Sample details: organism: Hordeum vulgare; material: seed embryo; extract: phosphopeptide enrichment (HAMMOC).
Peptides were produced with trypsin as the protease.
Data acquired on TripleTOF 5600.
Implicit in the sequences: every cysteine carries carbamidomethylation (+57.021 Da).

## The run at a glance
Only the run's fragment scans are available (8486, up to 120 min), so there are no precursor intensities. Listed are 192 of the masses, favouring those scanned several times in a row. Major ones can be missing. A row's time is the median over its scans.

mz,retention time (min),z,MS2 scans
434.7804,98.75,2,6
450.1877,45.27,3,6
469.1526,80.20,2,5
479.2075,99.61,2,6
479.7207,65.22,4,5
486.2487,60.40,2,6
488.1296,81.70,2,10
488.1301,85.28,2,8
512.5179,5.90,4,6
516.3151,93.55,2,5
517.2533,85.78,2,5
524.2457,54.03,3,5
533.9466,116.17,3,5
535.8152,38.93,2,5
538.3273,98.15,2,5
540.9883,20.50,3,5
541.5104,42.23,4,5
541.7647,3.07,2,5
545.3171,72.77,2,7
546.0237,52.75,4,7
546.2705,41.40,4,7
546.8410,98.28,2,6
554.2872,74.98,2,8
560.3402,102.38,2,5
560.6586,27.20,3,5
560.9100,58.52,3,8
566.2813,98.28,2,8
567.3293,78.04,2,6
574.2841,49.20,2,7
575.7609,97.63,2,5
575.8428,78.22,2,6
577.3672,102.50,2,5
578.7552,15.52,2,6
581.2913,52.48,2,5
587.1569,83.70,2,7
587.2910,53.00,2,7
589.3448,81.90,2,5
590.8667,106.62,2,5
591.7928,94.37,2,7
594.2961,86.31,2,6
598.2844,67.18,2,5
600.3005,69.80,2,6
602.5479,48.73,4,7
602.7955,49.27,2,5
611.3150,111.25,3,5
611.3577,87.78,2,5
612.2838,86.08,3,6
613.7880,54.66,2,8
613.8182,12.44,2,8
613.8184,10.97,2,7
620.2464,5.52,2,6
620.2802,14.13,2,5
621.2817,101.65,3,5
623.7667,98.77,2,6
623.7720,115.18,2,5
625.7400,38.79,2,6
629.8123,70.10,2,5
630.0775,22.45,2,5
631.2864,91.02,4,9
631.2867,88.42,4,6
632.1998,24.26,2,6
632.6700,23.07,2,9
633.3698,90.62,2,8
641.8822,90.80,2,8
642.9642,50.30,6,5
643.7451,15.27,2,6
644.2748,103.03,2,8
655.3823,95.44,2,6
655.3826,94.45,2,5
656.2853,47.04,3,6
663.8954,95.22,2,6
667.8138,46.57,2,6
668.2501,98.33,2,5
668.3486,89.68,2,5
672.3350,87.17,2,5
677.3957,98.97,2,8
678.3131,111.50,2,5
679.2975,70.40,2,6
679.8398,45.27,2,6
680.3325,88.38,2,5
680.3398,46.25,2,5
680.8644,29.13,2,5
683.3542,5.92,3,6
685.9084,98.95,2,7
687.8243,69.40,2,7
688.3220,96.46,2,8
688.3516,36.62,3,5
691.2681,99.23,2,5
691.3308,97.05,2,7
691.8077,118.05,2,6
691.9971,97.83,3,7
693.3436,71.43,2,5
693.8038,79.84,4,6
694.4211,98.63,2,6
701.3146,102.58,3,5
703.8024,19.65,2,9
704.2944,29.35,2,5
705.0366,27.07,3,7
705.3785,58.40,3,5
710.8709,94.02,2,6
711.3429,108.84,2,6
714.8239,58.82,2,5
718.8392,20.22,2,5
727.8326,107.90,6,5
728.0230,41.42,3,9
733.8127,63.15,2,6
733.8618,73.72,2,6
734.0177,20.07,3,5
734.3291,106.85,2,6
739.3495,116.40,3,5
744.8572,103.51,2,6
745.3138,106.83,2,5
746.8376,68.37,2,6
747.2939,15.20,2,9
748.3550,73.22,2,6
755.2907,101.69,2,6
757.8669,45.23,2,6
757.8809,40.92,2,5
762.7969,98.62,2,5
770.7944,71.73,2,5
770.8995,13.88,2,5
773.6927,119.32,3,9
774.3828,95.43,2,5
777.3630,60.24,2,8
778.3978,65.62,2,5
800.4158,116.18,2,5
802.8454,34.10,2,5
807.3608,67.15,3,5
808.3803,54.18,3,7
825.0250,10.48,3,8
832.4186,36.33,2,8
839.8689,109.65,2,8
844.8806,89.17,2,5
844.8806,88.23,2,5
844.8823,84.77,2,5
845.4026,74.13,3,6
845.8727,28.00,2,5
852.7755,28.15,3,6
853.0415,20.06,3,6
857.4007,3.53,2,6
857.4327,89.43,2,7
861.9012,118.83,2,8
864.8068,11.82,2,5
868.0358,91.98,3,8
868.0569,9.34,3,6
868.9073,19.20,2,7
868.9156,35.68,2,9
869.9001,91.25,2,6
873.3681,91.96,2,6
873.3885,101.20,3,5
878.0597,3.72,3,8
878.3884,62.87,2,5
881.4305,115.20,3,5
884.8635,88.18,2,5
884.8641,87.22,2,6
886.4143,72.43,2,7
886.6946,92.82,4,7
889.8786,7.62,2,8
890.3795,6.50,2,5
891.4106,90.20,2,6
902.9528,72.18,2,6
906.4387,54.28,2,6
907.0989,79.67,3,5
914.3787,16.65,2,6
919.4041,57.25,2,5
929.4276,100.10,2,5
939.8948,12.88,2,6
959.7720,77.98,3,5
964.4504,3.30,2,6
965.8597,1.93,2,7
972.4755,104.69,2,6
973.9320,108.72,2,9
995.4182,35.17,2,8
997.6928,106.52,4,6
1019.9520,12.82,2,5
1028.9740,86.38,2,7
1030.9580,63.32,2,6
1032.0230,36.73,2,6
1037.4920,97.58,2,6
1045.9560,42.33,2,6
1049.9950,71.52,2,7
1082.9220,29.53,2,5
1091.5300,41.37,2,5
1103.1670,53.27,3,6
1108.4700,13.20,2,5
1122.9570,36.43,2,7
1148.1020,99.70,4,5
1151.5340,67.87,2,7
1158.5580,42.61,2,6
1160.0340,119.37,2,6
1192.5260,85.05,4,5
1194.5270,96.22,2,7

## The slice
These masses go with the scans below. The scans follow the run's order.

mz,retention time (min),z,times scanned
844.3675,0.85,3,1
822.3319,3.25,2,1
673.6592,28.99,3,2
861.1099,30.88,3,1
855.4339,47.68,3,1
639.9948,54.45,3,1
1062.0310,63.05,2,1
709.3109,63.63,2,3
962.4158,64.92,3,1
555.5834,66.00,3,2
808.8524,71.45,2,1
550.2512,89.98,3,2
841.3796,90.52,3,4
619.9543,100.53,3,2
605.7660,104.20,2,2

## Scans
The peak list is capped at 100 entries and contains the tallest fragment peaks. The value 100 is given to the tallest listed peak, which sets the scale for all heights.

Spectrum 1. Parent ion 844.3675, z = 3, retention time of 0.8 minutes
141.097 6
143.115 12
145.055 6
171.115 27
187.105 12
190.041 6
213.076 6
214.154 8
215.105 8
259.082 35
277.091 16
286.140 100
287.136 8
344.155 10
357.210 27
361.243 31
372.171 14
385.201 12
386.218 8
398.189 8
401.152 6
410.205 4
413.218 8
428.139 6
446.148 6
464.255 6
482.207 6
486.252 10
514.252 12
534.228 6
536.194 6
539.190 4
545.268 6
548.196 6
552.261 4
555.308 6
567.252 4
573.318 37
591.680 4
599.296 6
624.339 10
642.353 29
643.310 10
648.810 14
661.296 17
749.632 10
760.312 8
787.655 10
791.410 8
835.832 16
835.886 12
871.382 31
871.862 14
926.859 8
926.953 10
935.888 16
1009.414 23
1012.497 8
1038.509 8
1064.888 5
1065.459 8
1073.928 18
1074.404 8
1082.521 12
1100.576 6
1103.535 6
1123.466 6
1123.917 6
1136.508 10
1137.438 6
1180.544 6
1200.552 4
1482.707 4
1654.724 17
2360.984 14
Possible sequences:
1. GLDVEM[Oxidation]ESGDADVNAGSKS[Phospho]PDTLK	90%
2. GLDVEM[Oxidation]ESGDADVNAGS[Phospho]KSPDTLK	5%
Localization is not certain.
Marked peaks for the leading candidate: {"171.115": "b2", "286.140": "b3", "357.210": "a4", "361.243": "y3", "385.201": "b4", "486.252": "a5", "514.252": "b5", "555.308": "y5-H2O", "573.318": "y5", "642.353": "y6-H3PO4", "648.810": "y12 2+", "661.296": "b6", "871.382": "y17 2+", "935.888": "y18 2+", "1009.414": "y19 2+", "1073.928": "y20 2+", "1123.466": "y21 2+", "1180.544": "y11-NH3", "1482.707": "y14", "1654.724": "y16", "2360.984": "y22"}

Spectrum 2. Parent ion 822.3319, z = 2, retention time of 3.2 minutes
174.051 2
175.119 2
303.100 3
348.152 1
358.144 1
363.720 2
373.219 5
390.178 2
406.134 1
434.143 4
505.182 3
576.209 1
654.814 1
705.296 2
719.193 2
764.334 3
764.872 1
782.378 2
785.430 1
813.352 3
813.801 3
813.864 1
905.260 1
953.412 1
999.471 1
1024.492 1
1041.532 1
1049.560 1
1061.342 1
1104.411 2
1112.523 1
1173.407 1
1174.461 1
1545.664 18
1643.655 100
Possible sequences:
1. [Acetyl]-MEMAAEDGARS[Phospho]PTR	90%
Marked peaks: {"175.119": "y1", "303.100": "b2", "373.219": "y3", "434.143": "b3", "505.182": "b4", "576.209": "b5", "1112.523": "y11-H3PO4", "1643.655": "prec"}

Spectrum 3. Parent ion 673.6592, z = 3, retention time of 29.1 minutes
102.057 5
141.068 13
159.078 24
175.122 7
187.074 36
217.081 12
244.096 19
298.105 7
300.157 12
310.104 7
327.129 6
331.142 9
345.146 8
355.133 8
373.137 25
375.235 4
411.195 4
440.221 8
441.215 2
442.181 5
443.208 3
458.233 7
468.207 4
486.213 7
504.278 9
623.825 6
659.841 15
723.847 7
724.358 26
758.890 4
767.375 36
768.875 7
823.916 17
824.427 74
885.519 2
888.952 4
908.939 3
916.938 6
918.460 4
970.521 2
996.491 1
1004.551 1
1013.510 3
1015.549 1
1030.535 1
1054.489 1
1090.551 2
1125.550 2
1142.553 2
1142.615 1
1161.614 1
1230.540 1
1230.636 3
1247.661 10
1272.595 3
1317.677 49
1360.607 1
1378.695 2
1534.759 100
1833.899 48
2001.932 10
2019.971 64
Possible sequences:
1. GEGEISEASEEQIRELSR	99%
Marked peaks: {"159.078": "a2", "175.122": "y1", "187.074": "b2", "244.096": "b3", "300.157": "int GEI", "373.137": "b4", "375.235": "y3", "468.207": "b5-H2O", "486.213": "b5", "504.278": "y4", "623.825": "y10 2+", "767.375": "y13 2+", "823.916": "y14 2+", "916.938": "y16 2+", "1317.677": "y11"}

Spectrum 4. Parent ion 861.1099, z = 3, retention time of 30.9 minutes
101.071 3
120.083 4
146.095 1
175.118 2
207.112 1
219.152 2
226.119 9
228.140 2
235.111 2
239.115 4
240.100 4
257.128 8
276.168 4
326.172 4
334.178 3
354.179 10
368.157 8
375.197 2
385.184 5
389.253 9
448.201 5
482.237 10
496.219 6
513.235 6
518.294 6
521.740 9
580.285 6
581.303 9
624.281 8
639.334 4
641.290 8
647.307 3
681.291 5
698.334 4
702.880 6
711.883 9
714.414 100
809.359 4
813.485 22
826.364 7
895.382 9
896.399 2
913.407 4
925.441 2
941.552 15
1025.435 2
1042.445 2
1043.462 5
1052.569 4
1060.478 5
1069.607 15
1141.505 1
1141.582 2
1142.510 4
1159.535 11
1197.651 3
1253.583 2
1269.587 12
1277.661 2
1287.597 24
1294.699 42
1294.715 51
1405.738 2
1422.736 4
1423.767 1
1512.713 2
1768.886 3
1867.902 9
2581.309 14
Possible sequences:
1. QQQQQGQSFVQPQQQVPVEITR	99%
Marked peaks: {"101.071": "a1", "120.083": "Imm-F", "175.118": "y1", "226.119": "int QP", "239.115": "b2-H2O", "240.100": "b2-NH3", "257.128": "b2", "276.168": "y2", "326.172": "int PVE", "334.178": "int SFV", "354.179": "int QPQ", "368.157": "b3-NH3", "385.184": "b3", "389.253": "y3", "482.237": "int QPQQ", "496.219": "b4-NH3", "513.235": "b4", "518.294": "y4", "581.303": "int PQQQV", "624.281": "b5-NH3", "639.334": "y11-NH3 2+", "641.290": "b5", "681.291": "b6-NH3", "698.334": "b6", "702.880": "y12-H2O 2+", "711.883": "y12 2+", "714.414": "y6", "809.359": "b7-NH3", "813.485": "y7", "826.364": "b7", "896.399": "b8-NH3", "913.407": "b8", "941.552": "y8", "1043.462": "b9-NH3", "1052.569": "y9-NH3", "1060.478": "b9", "1069.607": "y9", "1142.510": "b10-NH3", "1159.535": "b10", "1197.651": "y10", "1269.587": "b11-H2O", "1277.661": "y11-NH3", "1287.597": "b11", "1294.715": "y11", "1405.738": "y12-NH3", "1512.713": "b13", "1867.902": "b16", "2581.309": "prec"}

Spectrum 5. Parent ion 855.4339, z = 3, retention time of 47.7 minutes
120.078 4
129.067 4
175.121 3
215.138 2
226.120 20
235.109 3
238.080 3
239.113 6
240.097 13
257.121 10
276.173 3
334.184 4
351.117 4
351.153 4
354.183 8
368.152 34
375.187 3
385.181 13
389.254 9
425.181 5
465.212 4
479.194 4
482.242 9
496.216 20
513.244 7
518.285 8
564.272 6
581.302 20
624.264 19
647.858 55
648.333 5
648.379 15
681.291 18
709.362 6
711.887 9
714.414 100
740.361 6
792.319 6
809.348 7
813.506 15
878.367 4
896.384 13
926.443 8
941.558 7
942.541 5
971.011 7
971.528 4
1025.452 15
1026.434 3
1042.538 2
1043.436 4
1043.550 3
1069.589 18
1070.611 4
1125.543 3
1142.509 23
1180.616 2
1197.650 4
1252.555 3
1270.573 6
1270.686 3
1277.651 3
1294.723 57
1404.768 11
Compared with scan 4, the neutral mass is about 17.03 Da lighter. Recurring here: that scan's y3, y4, y6, y8, y9, y10, y11 and y12 2+. Shifted by that mass: scan 4's b2 to 240.097, b3 to 368.152, b4 to 496.216, b5 to 624.264, b6 to 681.291.
Possible sequences:
1. [Gln->pyro-Glu]-QQQQQGQSFVQPQQQVPVEITR	99%
Marked peaks: {"120.078": "Imm-F", "175.121": "y1", "215.138": "int IT", "226.120": "int QP", "235.109": "int SF", "240.097": "b2", "257.121": "int QQ", "368.152": "b3", "385.181": "int QQQ", "389.254": "y3", "479.194": "b4-NH3", "496.216": "b4", "513.244": "int QQQQ", "518.285": "y4", "581.302": "int PQQQV", "624.264": "b5", "647.858": "y11 2+", "681.291": "b6", "711.887": "y12 2+", "714.414": "y6", "792.319": "b7-NH3", "809.348": "b7", "878.367": "b8-H2O", "896.384": "b8", "941.558": "y8", "971.011": "y17 2+", "1025.452": "b9-H2O", "1026.434": "b9-NH3", "1043.436": "b9", "1069.589": "y9", "1142.509": "b10", "1180.616": "y10-NH3", "1197.650": "y10", "1252.555": "b11-H2O", "1270.573": "b11", "1294.723": "y11", "1404.768": "y12-H2O"}

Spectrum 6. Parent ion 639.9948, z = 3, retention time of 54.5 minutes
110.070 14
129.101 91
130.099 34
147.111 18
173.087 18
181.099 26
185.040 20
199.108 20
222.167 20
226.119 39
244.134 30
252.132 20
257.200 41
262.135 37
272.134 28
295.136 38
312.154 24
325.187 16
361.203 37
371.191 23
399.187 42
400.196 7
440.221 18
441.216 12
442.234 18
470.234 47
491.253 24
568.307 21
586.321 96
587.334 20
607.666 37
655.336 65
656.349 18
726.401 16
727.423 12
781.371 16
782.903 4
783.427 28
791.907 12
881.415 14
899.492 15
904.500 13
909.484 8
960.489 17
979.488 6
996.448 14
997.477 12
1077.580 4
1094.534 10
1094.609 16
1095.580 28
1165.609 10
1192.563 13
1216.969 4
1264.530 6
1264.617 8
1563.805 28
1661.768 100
Possible sequences:
1. KKPTAEAPVDKS[Phospho]PQVDK	99%
Marked peaks: {"129.101": "b2 2+", "147.111": "y1", "199.108": "int PT", "226.119": "int PQ", "257.200": "b2", "262.135": "y2", "312.154": "int PVD", "325.187": "int PQV", "361.203": "y3", "399.187": "int PTAE", "441.216": "y7 2+", "568.307": "y5-H2O", "586.321": "y5", "655.336": "y6-H3PO4", "726.401": "b7", "783.427": "y7-H3PO4", "881.415": "y7", "996.448": "y8", "1165.609": "y11-H3PO4", "1192.563": "y10", "1563.805": "y15-H3PO4", "1661.768": "y15"}

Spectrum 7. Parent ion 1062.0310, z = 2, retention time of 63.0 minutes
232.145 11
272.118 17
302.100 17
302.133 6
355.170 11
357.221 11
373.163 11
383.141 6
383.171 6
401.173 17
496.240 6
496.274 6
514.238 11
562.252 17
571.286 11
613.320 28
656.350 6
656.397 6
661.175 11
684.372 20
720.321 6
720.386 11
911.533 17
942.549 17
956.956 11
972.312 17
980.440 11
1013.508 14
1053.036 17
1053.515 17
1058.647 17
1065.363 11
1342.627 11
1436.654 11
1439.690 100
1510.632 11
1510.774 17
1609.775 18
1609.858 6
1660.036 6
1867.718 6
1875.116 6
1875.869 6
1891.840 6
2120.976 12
Possible sequences:
1. EGDVIVAPAGSIMHLANTDGR	90%
Marked peaks: {"302.100": "b3", "401.173": "b4", "496.240": "b5-H2O", "562.252": "y5", "613.320": "b6", "1053.036": "prec-H2O 2+", "1053.515": "prec-NH3 2+", "1342.627": "y13", "1439.690": "y14"}

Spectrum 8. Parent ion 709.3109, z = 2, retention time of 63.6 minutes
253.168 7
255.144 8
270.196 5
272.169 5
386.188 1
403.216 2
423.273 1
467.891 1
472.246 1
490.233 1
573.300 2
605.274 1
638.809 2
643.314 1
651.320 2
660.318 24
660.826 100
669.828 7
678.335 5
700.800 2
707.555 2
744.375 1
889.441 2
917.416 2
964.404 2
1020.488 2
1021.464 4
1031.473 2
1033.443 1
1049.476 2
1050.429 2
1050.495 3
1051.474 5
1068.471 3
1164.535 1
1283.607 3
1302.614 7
Possible sequences:
1. LRSSES[Phospho]TSSMPR	30%
2. LRSSESTS[Phospho]SMPR	20%
3. LRSSESTSS[Phospho]MPR	15%
4. LRSSEST[Phospho]SSMPR	15%
Localization is not certain.
Marked peaks for the leading candidate: {"253.168": "b2-NH3", "255.144": "y2-NH3", "270.196": "b2", "272.169": "y2", "386.188": "y3-NH3", "403.216": "y3", "472.246": "y4-H2O", "573.300": "b5", "660.318": "prec-H3PO4 2+", "678.335": "y6", "700.800": "prec-NH3 2+", "917.416": "b9-H3PO4"}

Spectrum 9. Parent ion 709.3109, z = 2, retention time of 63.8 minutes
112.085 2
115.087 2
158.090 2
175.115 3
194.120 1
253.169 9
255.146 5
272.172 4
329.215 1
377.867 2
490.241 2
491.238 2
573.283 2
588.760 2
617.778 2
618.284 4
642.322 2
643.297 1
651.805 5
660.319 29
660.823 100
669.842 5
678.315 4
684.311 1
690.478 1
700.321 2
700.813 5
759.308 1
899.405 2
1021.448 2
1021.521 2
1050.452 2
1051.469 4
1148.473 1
Possible sequences:
1. LRSSES[Phospho]TSSMPR	40%
2. LRS[Phospho]SESTSSMPR	20%
3. LRSS[Phospho]ESTSSMPR	20%
4. LRSSESTS[Phospho]SMPR	5%
Localization is not certain.
Marked peaks for the leading candidate: {"158.090": "y1-NH3", "253.169": "b2-NH3", "255.146": "y2-NH3", "272.172": "y2", "490.241": "y4", "642.322": "b6-H3PO4", "660.319": "prec-H3PO4 2+", "678.315": "y6", "1050.452": "y10-H3PO4"}

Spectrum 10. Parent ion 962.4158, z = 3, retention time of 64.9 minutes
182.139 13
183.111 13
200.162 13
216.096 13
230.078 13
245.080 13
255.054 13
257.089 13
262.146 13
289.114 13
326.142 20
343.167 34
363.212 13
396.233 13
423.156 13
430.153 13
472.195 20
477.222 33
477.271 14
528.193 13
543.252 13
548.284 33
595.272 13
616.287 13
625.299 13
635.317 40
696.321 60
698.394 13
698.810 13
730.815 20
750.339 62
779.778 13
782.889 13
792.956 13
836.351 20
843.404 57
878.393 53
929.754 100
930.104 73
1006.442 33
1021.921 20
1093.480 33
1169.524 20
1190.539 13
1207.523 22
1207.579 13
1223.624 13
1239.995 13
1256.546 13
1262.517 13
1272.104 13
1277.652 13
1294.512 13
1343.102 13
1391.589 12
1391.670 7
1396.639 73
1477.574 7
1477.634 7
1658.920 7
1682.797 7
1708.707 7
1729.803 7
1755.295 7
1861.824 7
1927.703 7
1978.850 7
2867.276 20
Possible sequences:
1. LNDEASGRPTQSAS[Phospho]PSNSQQDSANTSR	65%
2. LNDEASGRPTQS[Phospho]ASPSNSQQDSANTSR	25%
3. LNDEASGRPT[Phospho]QSASPSNSQQDSANTSR	5%
Localization is not certain.
Marked peaks for the leading candidate: {"216.096": "int QS", "230.078": "int ND", "289.114": "int SNS", "343.167": "b3", "430.153": "int NDEA", "472.195": "b4", "543.252": "b5", "548.284": "y5", "595.272": "y11-H2O 2+", "635.317": "y6", "696.321": "y13 2+", "730.815": "y14-H3PO4 2+", "750.339": "y7", "843.404": "b8", "878.393": "y8", "929.754": "prec-H3PO4 3+", "1006.442": "y9", "1021.921": "y19 2+", "1093.480": "y10", "1207.523": "y11", "1391.589": "y13", "1396.639": "b14-H3PO4", "1477.574": "b14-NH3"}

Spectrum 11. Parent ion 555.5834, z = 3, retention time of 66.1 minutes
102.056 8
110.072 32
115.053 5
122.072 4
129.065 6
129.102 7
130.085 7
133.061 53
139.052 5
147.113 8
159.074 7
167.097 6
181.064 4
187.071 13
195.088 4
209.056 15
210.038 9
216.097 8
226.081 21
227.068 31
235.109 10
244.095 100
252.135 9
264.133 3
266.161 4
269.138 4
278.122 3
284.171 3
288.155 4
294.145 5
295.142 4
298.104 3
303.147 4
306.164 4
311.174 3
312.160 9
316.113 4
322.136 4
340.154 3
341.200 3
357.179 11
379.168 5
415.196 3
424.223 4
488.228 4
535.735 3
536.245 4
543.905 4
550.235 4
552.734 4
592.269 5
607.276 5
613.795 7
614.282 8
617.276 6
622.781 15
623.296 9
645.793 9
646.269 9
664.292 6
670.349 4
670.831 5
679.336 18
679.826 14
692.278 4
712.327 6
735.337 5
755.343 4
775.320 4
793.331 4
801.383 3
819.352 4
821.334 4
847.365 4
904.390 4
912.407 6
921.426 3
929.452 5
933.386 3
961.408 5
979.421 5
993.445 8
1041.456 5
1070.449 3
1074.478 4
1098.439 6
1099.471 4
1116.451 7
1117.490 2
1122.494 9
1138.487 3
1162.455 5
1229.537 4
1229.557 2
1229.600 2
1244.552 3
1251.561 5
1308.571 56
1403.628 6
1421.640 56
Possible sequences:
1. DQLGEEGYREM[Oxidation]GHK	99%
Marked peaks: {"102.056": "Imm-E", "110.072": "Imm-H", "129.102": "y1-H2O", "130.085": "y1-NH3", "147.113": "y1", "187.071": "int GE", "195.088": "int GH", "216.097": "a2", "226.081": "b2-H2O", "227.068": "b2-NH3", "244.095": "b2", "266.161": "y2-H2O", "284.171": "y2", "298.104": "int GEE-H2O", "316.113": "int GEE", "340.154": "b3-NH3", "357.179": "b3", "488.228": "y4", "617.276": "y5", "645.793": "y11-H2O 2+", "646.269": "y11-NH3 2+", "993.445": "y8", "1122.494": "y9", "1251.561": "y10", "1308.571": "y11", "1403.628": "y12-H2O", "1421.640": "y12"}

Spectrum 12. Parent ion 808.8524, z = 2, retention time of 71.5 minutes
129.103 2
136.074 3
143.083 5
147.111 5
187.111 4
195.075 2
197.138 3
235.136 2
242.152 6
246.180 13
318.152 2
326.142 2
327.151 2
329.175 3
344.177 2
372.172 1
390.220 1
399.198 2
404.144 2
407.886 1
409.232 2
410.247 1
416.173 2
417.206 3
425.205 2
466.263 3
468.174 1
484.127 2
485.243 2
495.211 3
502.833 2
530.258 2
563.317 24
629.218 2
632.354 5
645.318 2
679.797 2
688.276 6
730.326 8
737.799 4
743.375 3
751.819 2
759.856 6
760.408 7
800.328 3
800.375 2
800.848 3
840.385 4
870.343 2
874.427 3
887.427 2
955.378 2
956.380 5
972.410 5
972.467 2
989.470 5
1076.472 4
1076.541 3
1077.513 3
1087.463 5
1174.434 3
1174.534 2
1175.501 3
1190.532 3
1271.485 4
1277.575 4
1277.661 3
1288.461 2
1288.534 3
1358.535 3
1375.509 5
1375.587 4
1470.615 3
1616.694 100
Possible sequences:
1. AAVSNSDNQS[Phospho]PGYVK	99%
Marked peaks: {"129.103": "y1-H2O", "136.074": "Imm-Y", "143.083": "b2", "147.111": "y1", "242.152": "b3", "246.180": "y2", "404.144": "int SNSD", "466.263": "y4", "530.258": "b6", "563.317": "y5", "688.276": "y12 2+", "730.326": "y6", "737.799": "y13 2+", "759.856": "prec-H3PO4 2+", "760.408": "y7-H3PO4", "800.328": "prec-NH3 2+", "870.343": "b9-NH3", "874.427": "y8-H3PO4", "955.378": "y8-NH3", "972.410": "y8", "989.470": "y9-H3PO4", "1087.463": "y9", "1190.532": "y11-H3PO4", "1271.485": "y11-NH3", "1277.575": "y12-H3PO4", "1288.534": "y11", "1358.535": "y12-NH3", "1470.615": "b14", "1616.694": "prec"}

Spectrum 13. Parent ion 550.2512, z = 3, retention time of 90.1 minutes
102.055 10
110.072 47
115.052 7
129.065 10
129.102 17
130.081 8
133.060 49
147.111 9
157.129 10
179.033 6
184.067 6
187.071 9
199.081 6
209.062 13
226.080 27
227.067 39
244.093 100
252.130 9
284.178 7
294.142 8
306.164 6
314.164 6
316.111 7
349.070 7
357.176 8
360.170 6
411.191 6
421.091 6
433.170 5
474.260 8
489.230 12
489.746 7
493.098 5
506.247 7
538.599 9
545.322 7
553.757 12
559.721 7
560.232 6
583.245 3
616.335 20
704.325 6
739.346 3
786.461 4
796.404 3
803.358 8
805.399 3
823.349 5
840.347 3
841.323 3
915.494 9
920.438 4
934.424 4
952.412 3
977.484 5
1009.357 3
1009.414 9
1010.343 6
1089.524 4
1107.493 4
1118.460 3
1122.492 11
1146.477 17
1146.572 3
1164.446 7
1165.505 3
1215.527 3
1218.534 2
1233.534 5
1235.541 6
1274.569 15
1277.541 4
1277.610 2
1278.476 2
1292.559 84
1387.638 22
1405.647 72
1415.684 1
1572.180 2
Against scan 11, the neutral mass is about 16.00 Da lighter. Shared peaks include that scan's b2, b3 and y1. Moved by the same mass: that scan's y10 to 1235.541, y11 to 1292.559, y12 to 1405.647.
Possible sequences:
1. DQLGEEGYREMGHK	99%
Marked peaks: {"102.055": "Imm-E", "110.072": "Imm-H", "129.102": "y1-H2O", "147.111": "y1", "187.071": "int GE", "226.080": "b2-H2O", "227.067": "b2-NH3", "244.093": "b2", "316.111": "int GEE", "357.176": "b3", "489.230": "y8 2+", "553.757": "y9 2+", "920.438": "y7", "1218.534": "y10-NH3", "1235.541": "y10", "1274.569": "y11-H2O", "1292.559": "y11", "1387.638": "y12-H2O", "1405.647": "y12"}

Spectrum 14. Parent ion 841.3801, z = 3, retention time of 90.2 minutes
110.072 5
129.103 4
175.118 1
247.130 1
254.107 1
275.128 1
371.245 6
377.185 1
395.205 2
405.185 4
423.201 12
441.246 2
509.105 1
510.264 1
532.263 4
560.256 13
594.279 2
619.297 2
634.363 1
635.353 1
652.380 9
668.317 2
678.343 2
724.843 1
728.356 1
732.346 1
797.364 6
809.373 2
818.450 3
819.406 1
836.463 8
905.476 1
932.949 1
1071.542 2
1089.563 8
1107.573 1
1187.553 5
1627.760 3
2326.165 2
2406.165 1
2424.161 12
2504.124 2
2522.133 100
Possible sequences:
1. [Acetyl]-AATHHPAS[Phospho]PTGGKPSS[Phospho]PSPPSPVR	75%
2. [Acetyl]-AATHHPAS[Phospho]PTGGKPS[Phospho]SPSPPSPVR	5%
Localization is not certain.
Marked peaks for the leading candidate: {"110.072": "Imm-H", "175.118": "y1", "371.245": "y3", "395.205": "a4", "405.185": "b4-H2O", "423.201": "b4", "441.246": "y4-NH3", "532.263": "a5", "560.256": "b5", "594.279": "y11 2+", "619.297": "b13-H3PO4 2+", "634.363": "y6-H2O", "635.353": "y6-NH3", "652.380": "y6", "728.356": "b7", "797.364": "b8-H3PO4", "818.450": "y8-H2O", "836.463": "y8", "905.476": "y9-H3PO4", "932.949": "y19-H3PO4 2+", "1089.563": "y11-H3PO4", "1187.553": "y11", "1627.760": "y16", "2522.133": "prec"}

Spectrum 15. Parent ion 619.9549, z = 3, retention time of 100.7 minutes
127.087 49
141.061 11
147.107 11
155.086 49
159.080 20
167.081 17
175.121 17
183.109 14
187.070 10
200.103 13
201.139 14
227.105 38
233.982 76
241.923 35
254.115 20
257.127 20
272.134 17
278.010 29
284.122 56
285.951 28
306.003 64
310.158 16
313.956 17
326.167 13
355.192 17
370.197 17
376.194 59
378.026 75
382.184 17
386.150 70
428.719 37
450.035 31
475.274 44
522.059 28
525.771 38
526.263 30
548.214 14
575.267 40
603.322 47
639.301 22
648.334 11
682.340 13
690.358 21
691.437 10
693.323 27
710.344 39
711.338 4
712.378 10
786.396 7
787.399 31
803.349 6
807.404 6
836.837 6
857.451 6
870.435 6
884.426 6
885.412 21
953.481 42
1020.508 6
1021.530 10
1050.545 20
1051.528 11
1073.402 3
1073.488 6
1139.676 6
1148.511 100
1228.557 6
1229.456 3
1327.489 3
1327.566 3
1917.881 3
Possible sequences:
1. GPEVQQAPPS[Phospho]PSQVSNR	99%
Marked peaks: {"127.087": "a2", "175.121": "y1", "272.134": "y2-NH3", "284.122": "b3", "376.194": "y3", "428.719": "y8-H3PO4 2+", "525.771": "y10-H3PO4 2+", "603.322": "y5", "639.301": "b6", "690.358": "y6", "693.323": "b7-NH3", "710.344": "b7", "787.399": "y7", "807.404": "b8", "953.481": "y9-H3PO4", "1050.545": "y10-H3PO4", "1148.511": "y10"}

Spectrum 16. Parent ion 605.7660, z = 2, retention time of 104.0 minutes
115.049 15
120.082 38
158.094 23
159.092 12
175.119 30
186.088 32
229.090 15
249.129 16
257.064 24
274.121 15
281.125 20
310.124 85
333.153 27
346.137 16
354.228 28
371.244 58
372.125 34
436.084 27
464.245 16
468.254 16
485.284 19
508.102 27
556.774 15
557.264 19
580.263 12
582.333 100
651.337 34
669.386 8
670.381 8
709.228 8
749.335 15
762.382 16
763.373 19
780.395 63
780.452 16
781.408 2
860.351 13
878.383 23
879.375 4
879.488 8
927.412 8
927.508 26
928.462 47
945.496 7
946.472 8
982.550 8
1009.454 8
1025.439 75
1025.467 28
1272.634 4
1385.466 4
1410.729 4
Possible sequences:
1. NAFES[Phospho]PNPVR	99%
Marked peaks: {"120.082": "Imm-F", "158.094": "a2", "175.119": "y1", "186.088": "b2", "333.153": "b3", "371.244": "y3", "464.245": "y8-H3PO4 2+", "468.254": "y4-NH3", "485.284": "y4", "556.774": "prec-H3PO4 2+", "582.333": "y5", "709.228": "b6-NH3", "749.335": "y6", "780.395": "y7-H3PO4", "860.351": "y7-H2O", "878.383": "y7", "1025.439": "y8"}

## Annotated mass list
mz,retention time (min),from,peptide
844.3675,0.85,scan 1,GLDVEM[Oxidation]ESGDADVNAGSKS[Phospho]PDTLK (site uncertain)
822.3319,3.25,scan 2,[Acetyl]-MEMAAEDGARS[Phospho]PTR
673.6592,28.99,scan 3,GEGEISEASEEQIRELSR
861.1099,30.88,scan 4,QQQQQGQSFVQPQQQVPVEITR
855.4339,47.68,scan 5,[Gln->pyro-Glu]-QQQQQGQSFVQPQQQVPVEITR
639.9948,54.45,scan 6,KKPTAEAPVDKS[Phospho]PQVDK
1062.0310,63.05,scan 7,EGDVIVAPAGSIMHLANTDGR
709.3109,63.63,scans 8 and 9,LRSSES[Phospho]TSSMPR (site uncertain)
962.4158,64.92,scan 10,LNDEASGRPTQSAS[Phospho]PSNSQQDSANTSR (site uncertain)
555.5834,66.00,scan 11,DQLGEEGYREM[Oxidation]GHK
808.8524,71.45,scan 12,AAVSNSDNQS[Phospho]PGYVK
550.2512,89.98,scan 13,DQLGEEGYREMGHK
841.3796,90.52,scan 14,[Acetyl]-AATHHPAS[Phospho]PTGGKPSS[Phospho]PSPPSPVR (uncertain)
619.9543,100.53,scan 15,GPEVQQAPPS[Phospho]PSQVSNR
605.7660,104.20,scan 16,NAFES[Phospho]PNPVR